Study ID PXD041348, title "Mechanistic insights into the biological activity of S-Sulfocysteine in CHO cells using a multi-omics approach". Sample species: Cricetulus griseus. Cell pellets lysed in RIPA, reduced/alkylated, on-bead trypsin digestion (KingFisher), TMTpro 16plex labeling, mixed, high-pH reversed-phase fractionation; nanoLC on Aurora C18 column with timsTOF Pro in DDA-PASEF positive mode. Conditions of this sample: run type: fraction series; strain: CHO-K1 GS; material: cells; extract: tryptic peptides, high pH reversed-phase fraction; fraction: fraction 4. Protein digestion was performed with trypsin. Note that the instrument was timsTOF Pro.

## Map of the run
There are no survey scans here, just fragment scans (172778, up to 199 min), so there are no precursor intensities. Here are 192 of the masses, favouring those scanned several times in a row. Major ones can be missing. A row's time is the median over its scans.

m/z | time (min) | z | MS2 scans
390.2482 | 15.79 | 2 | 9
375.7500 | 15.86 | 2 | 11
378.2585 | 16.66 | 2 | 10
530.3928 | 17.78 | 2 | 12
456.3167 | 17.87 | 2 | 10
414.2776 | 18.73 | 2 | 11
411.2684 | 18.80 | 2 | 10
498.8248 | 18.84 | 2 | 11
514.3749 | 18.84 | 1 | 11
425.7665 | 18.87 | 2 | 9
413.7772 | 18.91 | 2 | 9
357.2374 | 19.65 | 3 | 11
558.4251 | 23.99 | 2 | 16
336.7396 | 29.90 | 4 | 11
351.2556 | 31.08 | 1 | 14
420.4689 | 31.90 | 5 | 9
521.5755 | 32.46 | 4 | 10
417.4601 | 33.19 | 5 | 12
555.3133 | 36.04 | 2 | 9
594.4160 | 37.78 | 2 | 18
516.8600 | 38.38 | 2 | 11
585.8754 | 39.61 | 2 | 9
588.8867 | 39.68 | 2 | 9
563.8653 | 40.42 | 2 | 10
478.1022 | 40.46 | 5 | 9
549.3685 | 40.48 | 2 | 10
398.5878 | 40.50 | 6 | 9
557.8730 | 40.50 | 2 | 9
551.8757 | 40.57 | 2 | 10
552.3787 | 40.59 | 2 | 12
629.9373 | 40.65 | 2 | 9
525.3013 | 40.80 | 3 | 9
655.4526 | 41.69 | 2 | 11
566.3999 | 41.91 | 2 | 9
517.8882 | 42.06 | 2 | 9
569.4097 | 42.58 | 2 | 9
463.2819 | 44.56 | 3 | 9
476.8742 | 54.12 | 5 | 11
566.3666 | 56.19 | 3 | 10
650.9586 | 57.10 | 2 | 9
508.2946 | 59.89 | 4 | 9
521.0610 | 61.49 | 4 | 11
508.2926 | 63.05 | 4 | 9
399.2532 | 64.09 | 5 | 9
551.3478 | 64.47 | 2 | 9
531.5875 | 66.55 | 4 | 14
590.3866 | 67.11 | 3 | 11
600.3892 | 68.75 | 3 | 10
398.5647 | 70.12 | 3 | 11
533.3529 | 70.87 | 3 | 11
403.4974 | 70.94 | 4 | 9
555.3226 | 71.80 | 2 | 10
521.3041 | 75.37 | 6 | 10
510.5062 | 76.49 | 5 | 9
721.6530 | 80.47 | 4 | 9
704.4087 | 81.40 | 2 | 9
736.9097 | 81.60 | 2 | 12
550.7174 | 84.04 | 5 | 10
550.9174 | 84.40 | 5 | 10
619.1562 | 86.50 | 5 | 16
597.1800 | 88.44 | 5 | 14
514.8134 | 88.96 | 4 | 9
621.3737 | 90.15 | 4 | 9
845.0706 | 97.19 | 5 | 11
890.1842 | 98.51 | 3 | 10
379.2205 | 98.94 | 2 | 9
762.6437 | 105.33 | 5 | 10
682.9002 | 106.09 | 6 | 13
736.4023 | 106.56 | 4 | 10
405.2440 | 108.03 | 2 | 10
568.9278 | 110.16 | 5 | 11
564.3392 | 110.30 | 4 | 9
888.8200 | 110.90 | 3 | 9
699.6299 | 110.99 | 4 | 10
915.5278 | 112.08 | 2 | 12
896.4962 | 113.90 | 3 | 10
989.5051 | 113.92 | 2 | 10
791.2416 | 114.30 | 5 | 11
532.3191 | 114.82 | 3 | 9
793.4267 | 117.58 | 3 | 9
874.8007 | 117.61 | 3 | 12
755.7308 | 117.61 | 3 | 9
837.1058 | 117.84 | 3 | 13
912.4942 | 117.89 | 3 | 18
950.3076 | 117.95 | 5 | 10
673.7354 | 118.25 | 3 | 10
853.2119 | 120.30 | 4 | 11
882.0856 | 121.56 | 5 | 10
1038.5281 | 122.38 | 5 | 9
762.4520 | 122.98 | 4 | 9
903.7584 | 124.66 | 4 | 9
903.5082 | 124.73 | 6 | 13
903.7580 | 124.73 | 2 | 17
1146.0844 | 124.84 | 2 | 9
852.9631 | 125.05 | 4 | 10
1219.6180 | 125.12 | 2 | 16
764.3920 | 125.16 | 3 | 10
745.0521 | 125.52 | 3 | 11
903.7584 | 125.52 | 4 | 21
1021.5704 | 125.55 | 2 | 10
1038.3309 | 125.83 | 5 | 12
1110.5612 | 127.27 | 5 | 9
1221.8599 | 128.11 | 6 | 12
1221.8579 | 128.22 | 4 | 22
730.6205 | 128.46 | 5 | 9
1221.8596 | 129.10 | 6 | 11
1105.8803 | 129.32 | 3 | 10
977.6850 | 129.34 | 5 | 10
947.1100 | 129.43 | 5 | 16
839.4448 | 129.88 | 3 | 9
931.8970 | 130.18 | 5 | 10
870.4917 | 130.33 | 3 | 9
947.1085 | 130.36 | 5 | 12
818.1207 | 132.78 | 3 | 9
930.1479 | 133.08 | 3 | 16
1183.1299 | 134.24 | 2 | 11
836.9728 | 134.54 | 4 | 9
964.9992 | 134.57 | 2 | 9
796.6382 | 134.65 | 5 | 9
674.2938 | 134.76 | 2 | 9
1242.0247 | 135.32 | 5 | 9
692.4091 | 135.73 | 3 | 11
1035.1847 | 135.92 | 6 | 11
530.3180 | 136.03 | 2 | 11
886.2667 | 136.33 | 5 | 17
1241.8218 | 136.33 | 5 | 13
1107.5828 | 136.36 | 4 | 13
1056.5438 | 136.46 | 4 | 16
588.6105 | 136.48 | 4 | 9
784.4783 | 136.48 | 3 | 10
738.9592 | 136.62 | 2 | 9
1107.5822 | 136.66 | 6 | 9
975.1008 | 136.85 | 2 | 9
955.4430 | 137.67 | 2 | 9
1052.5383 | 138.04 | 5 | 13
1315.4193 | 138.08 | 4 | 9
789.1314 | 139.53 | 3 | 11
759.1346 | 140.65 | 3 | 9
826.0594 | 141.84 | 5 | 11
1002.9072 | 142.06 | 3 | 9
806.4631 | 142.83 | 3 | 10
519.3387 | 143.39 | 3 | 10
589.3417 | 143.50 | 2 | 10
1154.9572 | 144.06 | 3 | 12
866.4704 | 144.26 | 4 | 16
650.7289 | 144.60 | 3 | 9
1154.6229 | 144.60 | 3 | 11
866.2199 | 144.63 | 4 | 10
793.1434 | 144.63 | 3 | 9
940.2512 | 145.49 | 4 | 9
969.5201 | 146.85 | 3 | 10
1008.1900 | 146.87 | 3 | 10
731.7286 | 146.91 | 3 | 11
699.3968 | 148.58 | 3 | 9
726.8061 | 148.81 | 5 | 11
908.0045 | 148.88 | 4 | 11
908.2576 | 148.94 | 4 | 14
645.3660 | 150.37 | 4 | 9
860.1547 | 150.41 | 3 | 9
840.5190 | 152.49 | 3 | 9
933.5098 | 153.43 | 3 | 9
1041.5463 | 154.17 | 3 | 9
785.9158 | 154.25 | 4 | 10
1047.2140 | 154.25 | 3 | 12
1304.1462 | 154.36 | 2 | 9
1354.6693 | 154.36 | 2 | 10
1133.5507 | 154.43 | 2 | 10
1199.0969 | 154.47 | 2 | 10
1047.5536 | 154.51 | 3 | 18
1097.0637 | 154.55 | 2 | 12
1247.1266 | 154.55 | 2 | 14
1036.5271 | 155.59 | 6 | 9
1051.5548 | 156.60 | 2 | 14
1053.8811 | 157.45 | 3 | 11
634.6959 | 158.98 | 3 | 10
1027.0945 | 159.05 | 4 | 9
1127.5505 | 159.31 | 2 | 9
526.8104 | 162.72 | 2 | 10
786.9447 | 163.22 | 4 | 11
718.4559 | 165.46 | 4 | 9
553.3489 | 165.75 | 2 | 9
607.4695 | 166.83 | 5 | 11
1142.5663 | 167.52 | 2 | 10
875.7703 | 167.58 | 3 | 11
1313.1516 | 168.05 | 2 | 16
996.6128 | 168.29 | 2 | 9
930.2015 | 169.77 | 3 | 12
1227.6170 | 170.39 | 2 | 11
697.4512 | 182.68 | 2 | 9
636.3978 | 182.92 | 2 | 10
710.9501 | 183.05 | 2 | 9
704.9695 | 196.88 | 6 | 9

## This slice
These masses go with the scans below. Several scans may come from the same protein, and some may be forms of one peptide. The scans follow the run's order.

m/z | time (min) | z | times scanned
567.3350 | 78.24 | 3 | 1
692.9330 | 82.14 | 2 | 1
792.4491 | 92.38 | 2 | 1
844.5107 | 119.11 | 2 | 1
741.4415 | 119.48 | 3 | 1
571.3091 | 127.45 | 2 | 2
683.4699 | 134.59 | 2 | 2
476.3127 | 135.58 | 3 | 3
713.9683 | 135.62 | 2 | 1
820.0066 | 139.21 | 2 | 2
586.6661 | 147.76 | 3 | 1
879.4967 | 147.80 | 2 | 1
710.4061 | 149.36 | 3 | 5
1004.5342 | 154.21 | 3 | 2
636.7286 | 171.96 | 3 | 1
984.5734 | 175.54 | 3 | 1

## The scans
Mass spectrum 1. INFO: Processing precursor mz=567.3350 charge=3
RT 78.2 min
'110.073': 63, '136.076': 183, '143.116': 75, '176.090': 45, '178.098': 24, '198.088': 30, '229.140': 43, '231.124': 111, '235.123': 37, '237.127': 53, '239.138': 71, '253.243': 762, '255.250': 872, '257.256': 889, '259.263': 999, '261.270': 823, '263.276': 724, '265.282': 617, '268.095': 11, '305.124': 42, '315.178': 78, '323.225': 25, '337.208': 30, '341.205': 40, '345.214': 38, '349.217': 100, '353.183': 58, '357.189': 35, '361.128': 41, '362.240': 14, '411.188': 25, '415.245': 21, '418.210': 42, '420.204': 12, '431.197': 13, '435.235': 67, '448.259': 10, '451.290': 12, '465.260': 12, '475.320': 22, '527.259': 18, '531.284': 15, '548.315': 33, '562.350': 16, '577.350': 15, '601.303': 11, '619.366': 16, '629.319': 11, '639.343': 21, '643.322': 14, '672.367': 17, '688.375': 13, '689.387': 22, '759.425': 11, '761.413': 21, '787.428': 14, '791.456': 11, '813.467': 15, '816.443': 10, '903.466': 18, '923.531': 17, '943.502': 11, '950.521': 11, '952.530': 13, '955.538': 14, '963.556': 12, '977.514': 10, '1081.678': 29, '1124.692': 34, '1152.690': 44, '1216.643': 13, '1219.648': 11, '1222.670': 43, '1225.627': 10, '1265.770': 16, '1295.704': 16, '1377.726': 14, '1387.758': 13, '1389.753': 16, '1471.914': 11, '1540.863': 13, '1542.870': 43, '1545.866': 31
Peak identities: no ion series assigned
Proposed sequence: unknown

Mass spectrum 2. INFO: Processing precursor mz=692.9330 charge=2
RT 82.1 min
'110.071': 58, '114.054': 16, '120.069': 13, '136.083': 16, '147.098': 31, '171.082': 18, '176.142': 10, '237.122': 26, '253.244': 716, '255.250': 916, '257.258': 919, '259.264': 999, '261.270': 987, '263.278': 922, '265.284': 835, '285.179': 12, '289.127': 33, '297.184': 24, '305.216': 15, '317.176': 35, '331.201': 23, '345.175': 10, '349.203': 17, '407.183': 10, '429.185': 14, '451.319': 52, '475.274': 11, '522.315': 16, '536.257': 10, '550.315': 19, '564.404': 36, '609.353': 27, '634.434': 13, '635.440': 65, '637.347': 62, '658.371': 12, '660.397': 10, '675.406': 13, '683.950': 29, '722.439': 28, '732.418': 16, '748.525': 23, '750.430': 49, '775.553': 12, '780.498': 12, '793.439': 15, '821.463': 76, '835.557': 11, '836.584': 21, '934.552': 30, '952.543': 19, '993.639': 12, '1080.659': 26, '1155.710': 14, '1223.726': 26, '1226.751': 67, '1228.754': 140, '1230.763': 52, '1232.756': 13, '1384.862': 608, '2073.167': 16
Peak identities:
* 451.319 = y1
* 564.404 = y2
* 635.440 = y3
* 748.525 = y4
* 835.557 = y5
* 550.315 = b3
* 637.347 = b4
* 750.430 = b5
* 821.463 = b6
* 934.552 = b7
* 732.418 = b5-H2O
* 522.315 = a3
* 609.353 = a4
* 722.439 = a5
* 1384.862 = prec
* 305.216 = tag ion
Proposed sequence: [TMTpro]-SGTSIALK[TMTpro]
How sure: strong, 90%
From: Protein diaphanous homolog 1 (Diaph1, A0A9J7J7U5)

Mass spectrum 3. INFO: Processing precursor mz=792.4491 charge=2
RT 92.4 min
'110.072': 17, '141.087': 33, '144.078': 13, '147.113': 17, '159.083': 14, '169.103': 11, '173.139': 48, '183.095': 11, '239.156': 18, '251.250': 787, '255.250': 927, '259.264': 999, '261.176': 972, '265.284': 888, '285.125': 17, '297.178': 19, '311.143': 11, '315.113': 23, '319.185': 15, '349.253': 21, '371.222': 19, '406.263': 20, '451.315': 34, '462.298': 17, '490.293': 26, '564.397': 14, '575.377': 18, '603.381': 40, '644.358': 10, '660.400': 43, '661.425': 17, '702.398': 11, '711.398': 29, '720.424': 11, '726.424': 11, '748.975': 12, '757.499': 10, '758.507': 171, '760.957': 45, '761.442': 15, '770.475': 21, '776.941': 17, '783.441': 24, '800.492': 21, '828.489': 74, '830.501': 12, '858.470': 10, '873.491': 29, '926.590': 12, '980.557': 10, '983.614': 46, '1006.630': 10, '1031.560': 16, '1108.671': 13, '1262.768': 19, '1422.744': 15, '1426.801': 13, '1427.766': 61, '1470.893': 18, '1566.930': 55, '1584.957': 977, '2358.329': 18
Peak identities:
* 451.315 = y1
* 726.424 = y4
* 873.491 = y5
* 1031.560 = y7
* 406.263 = b1
* 711.398 = b4
* 858.470 = b5
* 783.441 = prec-H2O²⁺
Proposed sequence: [TMTpro]-TFGTFSSTK[TMTpro]
How sure: strong, 90%
From: Semaphorin-3B (Sema3b, G3H8C9)

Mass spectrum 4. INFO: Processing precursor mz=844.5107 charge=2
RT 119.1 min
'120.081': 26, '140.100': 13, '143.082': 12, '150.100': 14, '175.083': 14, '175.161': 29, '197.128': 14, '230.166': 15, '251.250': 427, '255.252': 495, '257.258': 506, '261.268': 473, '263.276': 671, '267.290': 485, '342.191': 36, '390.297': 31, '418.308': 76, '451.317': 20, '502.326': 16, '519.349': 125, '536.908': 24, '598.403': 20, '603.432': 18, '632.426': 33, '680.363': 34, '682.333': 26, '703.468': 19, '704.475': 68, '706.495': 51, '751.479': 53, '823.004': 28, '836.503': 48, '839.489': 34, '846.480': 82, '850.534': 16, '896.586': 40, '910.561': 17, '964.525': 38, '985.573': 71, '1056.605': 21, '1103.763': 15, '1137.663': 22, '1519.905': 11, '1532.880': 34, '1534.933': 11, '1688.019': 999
Peak identities:
* 451.317 = y1
* 985.573 = y6
* 1056.605 = y7
* 519.349 = b2
* 632.426 = b3
* 703.468 = b4
* 850.534 = b5
* 390.297 = a1
* 1688.019 = prec
* 120.081 = Imm-F
Proposed sequence: [TMTpro]-LTLAFSAQTK[TMTpro]
How sure: strong, 90%
From: Protein diaphanous homolog 1 (Diaph1, A0A9J7J7U5)

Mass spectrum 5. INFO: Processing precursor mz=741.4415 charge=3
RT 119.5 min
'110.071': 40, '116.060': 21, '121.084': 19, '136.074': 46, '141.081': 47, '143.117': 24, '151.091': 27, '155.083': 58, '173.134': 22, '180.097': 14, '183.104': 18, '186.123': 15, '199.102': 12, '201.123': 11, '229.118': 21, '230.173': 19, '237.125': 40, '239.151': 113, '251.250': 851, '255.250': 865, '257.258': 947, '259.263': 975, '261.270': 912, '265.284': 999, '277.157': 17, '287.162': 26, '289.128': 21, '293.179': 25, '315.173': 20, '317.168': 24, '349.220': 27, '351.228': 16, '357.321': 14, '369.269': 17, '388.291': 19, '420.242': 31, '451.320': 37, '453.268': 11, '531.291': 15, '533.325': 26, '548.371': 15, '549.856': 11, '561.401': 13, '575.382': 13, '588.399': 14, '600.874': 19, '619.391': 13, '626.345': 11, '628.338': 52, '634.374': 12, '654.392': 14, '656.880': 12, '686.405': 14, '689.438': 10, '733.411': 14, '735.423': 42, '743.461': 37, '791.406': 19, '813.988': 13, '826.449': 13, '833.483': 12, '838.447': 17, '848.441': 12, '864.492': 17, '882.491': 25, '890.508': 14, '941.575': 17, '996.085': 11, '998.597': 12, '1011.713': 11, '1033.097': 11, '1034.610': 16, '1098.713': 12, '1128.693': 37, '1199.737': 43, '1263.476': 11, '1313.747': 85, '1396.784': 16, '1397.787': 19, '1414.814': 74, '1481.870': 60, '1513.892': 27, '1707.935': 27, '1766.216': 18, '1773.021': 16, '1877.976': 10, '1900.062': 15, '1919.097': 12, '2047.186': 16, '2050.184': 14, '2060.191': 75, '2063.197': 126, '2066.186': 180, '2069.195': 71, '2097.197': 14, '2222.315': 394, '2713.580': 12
Peak identities:
* 451.320 = y1
* 1098.713 = y4
* 549.856 = y4²⁺
* 420.242 = b1
* 533.325 = b2
* 634.374 = b3
* 735.423 = b4
* 882.491 = b5
* 2222.315 = prec
Proposed sequence: [TMTpro]-DLTTFLESQK[TMTpro]K[TMTpro]
How sure: moderate, 65%
Other possibilities: something else (very weak, 35%)
From: Serine/threonine-protein kinase TAO3 (Taok3, A0A8C2QNX2), if the peptide is right

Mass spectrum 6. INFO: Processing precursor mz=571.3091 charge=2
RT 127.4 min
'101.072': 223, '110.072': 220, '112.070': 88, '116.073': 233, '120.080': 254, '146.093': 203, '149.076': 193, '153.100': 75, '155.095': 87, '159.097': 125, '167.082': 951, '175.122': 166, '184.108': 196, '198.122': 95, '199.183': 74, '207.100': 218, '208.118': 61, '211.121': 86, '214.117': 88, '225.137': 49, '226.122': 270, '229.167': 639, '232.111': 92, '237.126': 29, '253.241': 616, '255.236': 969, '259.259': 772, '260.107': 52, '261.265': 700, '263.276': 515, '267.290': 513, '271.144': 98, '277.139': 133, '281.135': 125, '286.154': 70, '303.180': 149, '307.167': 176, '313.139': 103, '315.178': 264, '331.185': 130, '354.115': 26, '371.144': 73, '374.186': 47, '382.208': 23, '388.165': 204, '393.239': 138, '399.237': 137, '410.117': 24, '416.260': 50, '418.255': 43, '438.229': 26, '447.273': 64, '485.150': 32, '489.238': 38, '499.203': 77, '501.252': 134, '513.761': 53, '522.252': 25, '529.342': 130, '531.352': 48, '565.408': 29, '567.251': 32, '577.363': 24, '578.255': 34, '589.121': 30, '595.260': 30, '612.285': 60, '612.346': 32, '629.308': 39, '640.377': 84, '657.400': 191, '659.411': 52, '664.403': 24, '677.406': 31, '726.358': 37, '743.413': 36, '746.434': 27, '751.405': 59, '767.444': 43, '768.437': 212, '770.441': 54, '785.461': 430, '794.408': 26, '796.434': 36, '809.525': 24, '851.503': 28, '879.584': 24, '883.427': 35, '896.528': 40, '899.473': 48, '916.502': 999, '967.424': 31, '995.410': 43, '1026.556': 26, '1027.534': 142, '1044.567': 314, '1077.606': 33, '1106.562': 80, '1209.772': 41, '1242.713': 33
Peak identities: no ion series assigned
Proposed sequence: no confident match

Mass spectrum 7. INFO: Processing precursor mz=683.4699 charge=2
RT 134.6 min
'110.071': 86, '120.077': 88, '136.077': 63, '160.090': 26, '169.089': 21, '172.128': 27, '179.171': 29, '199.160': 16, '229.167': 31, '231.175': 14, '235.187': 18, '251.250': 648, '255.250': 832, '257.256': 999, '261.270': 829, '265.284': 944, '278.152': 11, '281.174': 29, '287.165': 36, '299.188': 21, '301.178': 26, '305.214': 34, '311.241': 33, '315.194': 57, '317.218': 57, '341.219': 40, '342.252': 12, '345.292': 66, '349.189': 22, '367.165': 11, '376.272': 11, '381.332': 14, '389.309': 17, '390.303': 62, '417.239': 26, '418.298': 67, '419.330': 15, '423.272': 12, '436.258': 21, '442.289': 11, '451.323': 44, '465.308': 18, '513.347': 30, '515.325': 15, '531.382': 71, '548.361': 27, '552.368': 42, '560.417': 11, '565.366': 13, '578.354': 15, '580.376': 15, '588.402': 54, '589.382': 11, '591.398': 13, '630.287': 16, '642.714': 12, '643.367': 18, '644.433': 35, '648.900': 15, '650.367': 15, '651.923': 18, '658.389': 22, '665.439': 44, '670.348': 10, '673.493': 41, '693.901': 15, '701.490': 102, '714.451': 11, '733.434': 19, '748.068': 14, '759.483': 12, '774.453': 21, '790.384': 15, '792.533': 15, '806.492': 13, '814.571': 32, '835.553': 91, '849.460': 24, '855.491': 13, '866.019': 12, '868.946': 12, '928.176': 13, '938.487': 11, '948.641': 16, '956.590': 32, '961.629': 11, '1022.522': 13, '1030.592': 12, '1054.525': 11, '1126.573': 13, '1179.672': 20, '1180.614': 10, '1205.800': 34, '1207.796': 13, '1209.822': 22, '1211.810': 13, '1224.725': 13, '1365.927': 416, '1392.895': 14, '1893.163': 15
Peak identities:
* 451.323 = y1
* 552.368 = y2
* 835.553 = y5
* 948.641 = y6
* 418.298 = b1
* 531.382 = b2
* 588.402 = b3
* 701.490 = b4
* 814.571 = b5
* 390.303 = a1
* 673.493 = a4
* 1365.927 = prec
* 305.214 = tag ion
Proposed sequence: [TMTpro]-LLGIITK[TMTpro]
How sure: strong, 90%
From: Chloride channel protein (Clcn5, A0A9J7K2A6)

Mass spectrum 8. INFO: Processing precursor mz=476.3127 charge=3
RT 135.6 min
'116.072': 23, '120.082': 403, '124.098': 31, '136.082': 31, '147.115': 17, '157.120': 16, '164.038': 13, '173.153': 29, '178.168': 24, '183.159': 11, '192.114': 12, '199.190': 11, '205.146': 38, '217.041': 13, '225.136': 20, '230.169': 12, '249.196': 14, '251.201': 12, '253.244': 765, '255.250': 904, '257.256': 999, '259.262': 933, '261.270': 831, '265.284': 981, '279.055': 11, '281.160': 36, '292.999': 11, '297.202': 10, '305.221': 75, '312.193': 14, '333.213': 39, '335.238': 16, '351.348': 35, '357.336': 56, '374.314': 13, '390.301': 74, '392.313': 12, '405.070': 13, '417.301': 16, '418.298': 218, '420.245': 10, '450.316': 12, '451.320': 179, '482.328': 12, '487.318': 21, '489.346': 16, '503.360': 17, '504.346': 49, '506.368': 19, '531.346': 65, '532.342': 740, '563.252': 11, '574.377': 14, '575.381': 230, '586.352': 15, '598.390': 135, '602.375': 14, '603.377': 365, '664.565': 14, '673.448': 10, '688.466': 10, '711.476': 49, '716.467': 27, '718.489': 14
Peak identities:
* 451.320 = y1
* 598.390 = y2
* 711.476 = y3
* 418.298 = b1
* 532.342 = b2
* 603.377 = b3
* 716.467 = b4
* 586.352 = b3-NH3
* 390.301 = a1
* 504.346 = a2
* 575.381 = a3
* 688.466 = a4
* 120.082 = Imm-F
Proposed sequence: [TMTpro]-LNAILFK[TMTpro]
How sure: very strong, 98%
From: Protein diaphanous homolog 1 (Diaph1, A0A9J7J7U5)

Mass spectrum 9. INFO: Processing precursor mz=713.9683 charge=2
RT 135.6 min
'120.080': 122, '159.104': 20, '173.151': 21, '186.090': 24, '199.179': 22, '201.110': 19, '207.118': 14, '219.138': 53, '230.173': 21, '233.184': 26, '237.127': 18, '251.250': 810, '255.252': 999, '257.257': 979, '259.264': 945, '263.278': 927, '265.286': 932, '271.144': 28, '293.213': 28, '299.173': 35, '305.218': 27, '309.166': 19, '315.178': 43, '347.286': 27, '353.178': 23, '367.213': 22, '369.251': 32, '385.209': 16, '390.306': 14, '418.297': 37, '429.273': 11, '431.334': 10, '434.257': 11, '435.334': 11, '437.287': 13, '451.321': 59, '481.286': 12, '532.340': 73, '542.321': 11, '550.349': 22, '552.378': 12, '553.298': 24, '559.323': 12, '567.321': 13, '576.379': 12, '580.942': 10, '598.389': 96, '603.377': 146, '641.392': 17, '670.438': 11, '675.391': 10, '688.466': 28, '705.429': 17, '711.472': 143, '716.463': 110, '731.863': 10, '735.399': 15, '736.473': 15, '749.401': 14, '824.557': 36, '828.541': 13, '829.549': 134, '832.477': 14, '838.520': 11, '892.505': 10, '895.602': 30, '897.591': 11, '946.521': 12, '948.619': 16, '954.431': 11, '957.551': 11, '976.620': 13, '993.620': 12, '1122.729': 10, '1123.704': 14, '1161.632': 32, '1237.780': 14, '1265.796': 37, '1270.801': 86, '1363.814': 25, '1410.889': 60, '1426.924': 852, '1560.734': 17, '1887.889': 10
The same neutral mass as scan 8, in a different charge state and at about the same time. Recurring here: that scan's b1, b2, b3, b4, y1, y2 and y3.
Peak identities:
* 451.321 = y1
* 598.389 = y2
* 711.472 = y3
* 824.557 = y4
* 895.602 = y5
* 418.297 = b1
* 532.340 = b2
* 603.377 = b3
* 716.463 = b4
* 829.549 = b5
* 976.620 = b6
* 390.306 = a1
* 688.466 = a4
* 948.619 = a6
* 1426.924 = prec
* 120.080 = Imm-F
Proposed sequence: [TMTpro]-LNAILFK[TMTpro]
How sure: strong, 90%
From: Protein diaphanous homolog 1 (Diaph1, A0A9J7J7U5)

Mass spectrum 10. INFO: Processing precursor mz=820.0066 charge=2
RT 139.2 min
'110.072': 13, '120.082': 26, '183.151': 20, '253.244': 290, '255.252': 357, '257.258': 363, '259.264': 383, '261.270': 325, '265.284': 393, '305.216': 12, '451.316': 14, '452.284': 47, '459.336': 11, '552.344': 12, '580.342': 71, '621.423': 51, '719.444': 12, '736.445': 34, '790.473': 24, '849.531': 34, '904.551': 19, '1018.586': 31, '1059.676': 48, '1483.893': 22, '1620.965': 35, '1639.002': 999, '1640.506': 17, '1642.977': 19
Peak identities:
* 451.316 = y1
* 621.423 = y3
* 736.445 = y4
* 849.531 = y5
* 1059.676 = y7
* 452.284 = b1
* 580.342 = b2
* 790.473 = b4
* 1018.586 = b6
* 552.344 = a2
* 1639.002 = prec
* 120.082 = Imm-F
* 305.216 = tag ion
Proposed sequence: [TMTpro]-FQPLLDGLK[TMTpro]
How sure: strong, 90%
From: Protein diaphanous homolog 1 (Diaph1, A0A9J7J7U5)

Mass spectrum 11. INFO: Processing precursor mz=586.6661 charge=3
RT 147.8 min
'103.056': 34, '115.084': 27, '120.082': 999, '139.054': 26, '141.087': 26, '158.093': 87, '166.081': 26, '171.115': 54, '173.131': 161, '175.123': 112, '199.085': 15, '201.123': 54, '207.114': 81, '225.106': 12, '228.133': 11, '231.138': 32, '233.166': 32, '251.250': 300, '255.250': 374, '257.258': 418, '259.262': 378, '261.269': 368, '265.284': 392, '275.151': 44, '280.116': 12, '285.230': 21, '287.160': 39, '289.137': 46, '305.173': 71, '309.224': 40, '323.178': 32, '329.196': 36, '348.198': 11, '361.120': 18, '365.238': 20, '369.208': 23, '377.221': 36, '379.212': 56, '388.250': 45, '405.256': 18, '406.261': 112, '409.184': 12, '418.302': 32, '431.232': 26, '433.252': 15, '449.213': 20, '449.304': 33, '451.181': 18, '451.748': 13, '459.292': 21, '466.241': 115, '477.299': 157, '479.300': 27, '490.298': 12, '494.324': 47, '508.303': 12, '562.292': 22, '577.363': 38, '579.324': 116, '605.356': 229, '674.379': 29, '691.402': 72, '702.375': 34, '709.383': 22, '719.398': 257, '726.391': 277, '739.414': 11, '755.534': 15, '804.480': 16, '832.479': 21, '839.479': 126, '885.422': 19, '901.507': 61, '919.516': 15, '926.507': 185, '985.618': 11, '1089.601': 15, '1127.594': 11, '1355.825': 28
Peak identities:
* 466.241 = y4
* 579.324 = y5
* 726.391 = y6
* 839.479 = y7
* 926.507 = y8
* 406.261 = b1
* 477.299 = b2
* 605.356 = b3
* 719.398 = b4
* 832.479 = b5
* 919.516 = b6
* 158.093 = y1-NH3
* 449.213 = y4-NH3
* 562.292 = y5-NH3
* 459.292 = b2-H2O
* 702.375 = b4-NH3
* 901.507 = b6-H2O
* 449.304 = a2
* 577.363 = a3
* 691.402 = a4
* 201.123 = int(LS)
* 228.133 = int(NL)
* 120.082 = Imm-F
Proposed sequence: [TMTpro]-TAQNLSIFLGSFR
How sure: very strong, 99%
From: Protein diaphanous homolog 1 (Diaph1, A0A9J7J7U5)

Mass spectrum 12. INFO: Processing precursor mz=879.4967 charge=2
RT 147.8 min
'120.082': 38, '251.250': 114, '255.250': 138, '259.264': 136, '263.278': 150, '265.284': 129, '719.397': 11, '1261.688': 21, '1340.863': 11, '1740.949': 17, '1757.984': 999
Peak identities:
* 719.397 = b4
* 1757.984 = prec
* 120.082 = Imm-F
Proposed sequence: [TMTpro]-TAQNLSIFLGSFR
How sure: weak, 60%
Other possibilities: something else (weak, 40%)
From: Protein diaphanous homolog 1 (Diaph1, A0A9J7J7U5), if the peptide is right

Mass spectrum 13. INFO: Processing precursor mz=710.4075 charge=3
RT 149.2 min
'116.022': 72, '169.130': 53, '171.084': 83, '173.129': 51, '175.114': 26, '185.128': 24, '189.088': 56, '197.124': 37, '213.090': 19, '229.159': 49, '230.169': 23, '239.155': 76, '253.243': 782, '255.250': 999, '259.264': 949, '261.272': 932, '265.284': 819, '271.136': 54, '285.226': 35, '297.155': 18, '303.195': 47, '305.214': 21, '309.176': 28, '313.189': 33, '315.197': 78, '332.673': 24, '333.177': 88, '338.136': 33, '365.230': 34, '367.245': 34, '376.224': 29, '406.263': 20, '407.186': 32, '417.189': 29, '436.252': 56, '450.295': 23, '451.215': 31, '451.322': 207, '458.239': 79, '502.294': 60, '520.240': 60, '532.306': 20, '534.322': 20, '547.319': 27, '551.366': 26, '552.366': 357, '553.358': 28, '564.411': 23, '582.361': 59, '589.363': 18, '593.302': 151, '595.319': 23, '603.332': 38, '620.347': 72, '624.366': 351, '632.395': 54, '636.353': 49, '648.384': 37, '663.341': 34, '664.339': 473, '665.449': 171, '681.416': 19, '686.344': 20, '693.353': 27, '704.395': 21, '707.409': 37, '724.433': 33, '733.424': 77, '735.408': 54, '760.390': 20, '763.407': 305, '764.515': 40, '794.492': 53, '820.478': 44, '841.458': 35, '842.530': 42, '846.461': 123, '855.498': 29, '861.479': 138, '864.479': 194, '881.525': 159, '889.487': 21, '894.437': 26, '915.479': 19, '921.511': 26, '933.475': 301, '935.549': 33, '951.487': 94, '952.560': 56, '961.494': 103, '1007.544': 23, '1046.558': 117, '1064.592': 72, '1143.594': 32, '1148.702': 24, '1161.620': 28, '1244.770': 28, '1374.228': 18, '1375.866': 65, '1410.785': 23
Peak identities:
* 451.322 = y1
* 552.366 = y2
* 665.449 = y3
* 794.492 = y4
* 881.525 = y5
* 952.560 = y6
* 593.302 = b3
* 664.339 = b4
* 763.407 = b5
* 951.487 = b7
* 724.433 = y11-H2O²⁺
* 933.475 = b7-H2O
* 1046.558 = b8-H2O
* 735.408 = a5
* 305.214 = tag ion
Proposed sequence: [TMTpro]-AGC[Carbamidomethyl]AVTSLLASELTK[TMTpro]
How sure: very strong, 99%
From: Protein diaphanous homolog 1 (Diaph1, A0A9J7J7U5)

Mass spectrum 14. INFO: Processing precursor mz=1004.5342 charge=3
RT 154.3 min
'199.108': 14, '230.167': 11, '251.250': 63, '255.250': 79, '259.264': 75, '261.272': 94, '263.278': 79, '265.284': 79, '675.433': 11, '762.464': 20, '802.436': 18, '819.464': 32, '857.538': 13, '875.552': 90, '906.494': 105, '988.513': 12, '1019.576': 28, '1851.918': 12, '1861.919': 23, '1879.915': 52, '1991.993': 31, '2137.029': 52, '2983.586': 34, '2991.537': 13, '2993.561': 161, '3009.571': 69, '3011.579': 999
Peak identities:
* 875.552 = y5
* 1851.918 = y13
* 2137.029 = b15
* 857.538 = y5-H2O
* 3011.579 = prec
Proposed sequence: [TMTpro]-MTLLHFLAELC[Carbamidomethyl]END[Dehydrated]YPDVLK[TMTpro]
How sure: very weak, 10%
Other possibilities: [TMTpro]-MTLLHFLAELC[Carbamidomethyl]E[Dehydrated]NDYPDVLK[TMTpro] (very weak, 10%); [TMTpro]-MTLLHFLAE[Dehydrated]LC[Carbamidomethyl]ENDYPDVLK[TMTpro] (very weak, 10%); [TMTpro]-MT[Dehydrated]LLHFLAELC[Carbamidomethyl]ENDYPDVLK[TMTpro] (very weak, 5%); something else (moderate, 65%)
From: Protein diaphanous homolog 1 (Diaph1, A0A9J7J7U5), if the peptide is right

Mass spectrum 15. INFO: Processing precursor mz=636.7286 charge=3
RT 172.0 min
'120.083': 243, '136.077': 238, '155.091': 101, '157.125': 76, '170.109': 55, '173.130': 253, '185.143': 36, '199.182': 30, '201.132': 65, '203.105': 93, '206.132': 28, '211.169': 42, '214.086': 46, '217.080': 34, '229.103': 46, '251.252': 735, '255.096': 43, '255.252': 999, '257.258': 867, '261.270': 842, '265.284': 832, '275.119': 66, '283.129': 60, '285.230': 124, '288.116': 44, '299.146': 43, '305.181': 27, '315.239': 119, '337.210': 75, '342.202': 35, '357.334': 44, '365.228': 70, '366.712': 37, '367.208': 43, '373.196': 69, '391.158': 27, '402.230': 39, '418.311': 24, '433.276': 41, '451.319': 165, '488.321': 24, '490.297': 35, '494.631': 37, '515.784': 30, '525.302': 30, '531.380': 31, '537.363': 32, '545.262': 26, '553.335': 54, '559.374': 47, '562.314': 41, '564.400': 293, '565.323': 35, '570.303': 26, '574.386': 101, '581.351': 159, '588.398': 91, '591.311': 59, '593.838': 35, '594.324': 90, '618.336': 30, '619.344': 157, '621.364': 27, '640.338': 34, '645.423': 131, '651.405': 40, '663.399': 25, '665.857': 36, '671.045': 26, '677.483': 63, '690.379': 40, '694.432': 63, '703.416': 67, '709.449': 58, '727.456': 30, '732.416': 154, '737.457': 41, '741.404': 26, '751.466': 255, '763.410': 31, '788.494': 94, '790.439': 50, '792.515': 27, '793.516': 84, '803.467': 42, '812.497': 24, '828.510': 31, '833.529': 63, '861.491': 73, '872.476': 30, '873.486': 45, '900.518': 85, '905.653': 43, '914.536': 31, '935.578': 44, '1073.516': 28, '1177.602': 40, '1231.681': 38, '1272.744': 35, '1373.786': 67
Peak identities:
* 451.319 = y1
* 564.400 = y2
* 677.483 = y3
* 792.515 = y4
* 645.423 = y9²⁺
* 433.276 = b2
* 562.314 = b3
* 619.344 = b4
* 732.416 = b5
* 803.467 = b6
* 1231.681 = b10
* 872.476 = b7-H2O
Proposed sequence: [TMTpro]-GAEGLASLLDILK[TMTpro]
How sure: strong, 90%
From: Protein diaphanous homolog 1 (Diaph1, A0A9J7J7U5)

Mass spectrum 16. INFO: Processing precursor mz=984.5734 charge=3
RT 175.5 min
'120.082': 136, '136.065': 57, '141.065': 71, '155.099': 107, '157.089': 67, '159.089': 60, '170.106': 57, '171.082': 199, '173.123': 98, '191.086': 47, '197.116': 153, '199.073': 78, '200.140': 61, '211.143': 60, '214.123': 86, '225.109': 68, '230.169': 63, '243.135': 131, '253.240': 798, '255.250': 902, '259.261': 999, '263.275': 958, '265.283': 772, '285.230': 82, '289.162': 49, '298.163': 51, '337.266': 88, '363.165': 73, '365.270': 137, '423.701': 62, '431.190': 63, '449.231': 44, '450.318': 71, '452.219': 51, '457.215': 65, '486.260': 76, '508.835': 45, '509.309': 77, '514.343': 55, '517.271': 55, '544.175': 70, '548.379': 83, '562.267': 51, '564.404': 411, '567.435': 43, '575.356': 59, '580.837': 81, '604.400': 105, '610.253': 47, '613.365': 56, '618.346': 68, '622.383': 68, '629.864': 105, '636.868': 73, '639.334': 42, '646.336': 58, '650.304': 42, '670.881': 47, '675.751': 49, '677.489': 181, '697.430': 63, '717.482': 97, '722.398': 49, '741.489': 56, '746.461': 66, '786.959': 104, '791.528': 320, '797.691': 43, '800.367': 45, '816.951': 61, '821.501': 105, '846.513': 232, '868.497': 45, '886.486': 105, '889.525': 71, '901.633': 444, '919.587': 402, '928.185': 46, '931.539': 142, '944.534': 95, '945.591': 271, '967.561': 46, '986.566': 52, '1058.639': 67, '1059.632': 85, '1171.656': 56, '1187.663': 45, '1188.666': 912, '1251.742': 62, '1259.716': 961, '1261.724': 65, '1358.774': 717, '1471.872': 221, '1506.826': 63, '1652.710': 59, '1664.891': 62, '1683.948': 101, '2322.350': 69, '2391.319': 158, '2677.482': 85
Peak identities:
* 564.404 = y2
* 677.489 = y3
* 791.528 = y4
* 919.587 = y5
* 604.400 = b3
* 717.482 = b4
* 846.513 = b5
* 945.591 = b6
* 1059.632 = b7
* 1188.666 = b8
* 1259.716 = b9
* 1358.774 = b10
* 1471.872 = b11
* 1171.656 = b8-NH3
* 1683.948 = b13-H2O
Proposed sequence: [TMTpro]-SVILEVNEAVLTESMIQNLIK[TMTpro]
How sure: very strong, 99%
From: Protein diaphanous homolog 1 (Diaph1, A0A9J7J7U5)

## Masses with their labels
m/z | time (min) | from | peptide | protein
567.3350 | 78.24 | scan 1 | unknown | -
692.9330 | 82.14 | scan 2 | [TMTpro]-SGTSIALK[TMTpro] | Diaph1
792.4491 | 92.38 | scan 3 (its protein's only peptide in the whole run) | [TMTpro]-TFGTFSSTK[TMTpro] | Sema3b (rests on one peptide)
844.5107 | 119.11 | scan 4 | [TMTpro]-LTLAFSAQTK[TMTpro] | Diaph1
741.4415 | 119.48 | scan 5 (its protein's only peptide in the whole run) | [TMTpro]-DLTTFLESQK[TMTpro]K[TMTpro] (uncertain) | Taok3, if the peptide is right (rests on one peptide)
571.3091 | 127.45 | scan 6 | unknown | -
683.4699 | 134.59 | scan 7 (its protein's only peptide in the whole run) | [TMTpro]-LLGIITK[TMTpro] | Clcn5 (rests on one peptide)
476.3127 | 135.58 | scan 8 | [TMTpro]-LNAILFK[TMTpro] | Diaph1
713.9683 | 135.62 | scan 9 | [TMTpro]-LNAILFK[TMTpro] | Diaph1
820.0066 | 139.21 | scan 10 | [TMTpro]-FQPLLDGLK[TMTpro] | Diaph1
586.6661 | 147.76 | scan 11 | [TMTpro]-TAQNLSIFLGSFR | Diaph1
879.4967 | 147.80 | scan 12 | [TMTpro]-TAQNLSIFLGSFR (uncertain) | Diaph1, if the peptide is right
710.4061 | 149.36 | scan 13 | [TMTpro]-AGC[Carbamidomethyl]AVTSLLASELTK[TMTpro] | Diaph1
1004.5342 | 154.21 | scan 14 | [TMTpro]-MTLLHFLAELC[Carbamidomethyl]END[Dehydrated]YPDVLK[TMTpro] (only a guess) | Diaph1, if the peptide is right
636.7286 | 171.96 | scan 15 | [TMTpro]-GAEGLASLLDILK[TMTpro] | Diaph1
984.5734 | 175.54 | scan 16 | [TMTpro]-SVILEVNEAVLTESMIQNLIK[TMTpro] | Diaph1

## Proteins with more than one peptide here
- Scans 2, 4, 8, 9, 10, 11, 13, 15 and 16: 8 peptides of Protein diaphanous homolog 1 (Diaph1, A0A9J7J7U5). These scans cover residues 184-196, 295-311, 793-802, 834-846, 854-874, 915-921 and 1203-1217 of its 1250 residues. Scans 12 and 14 may belong here too.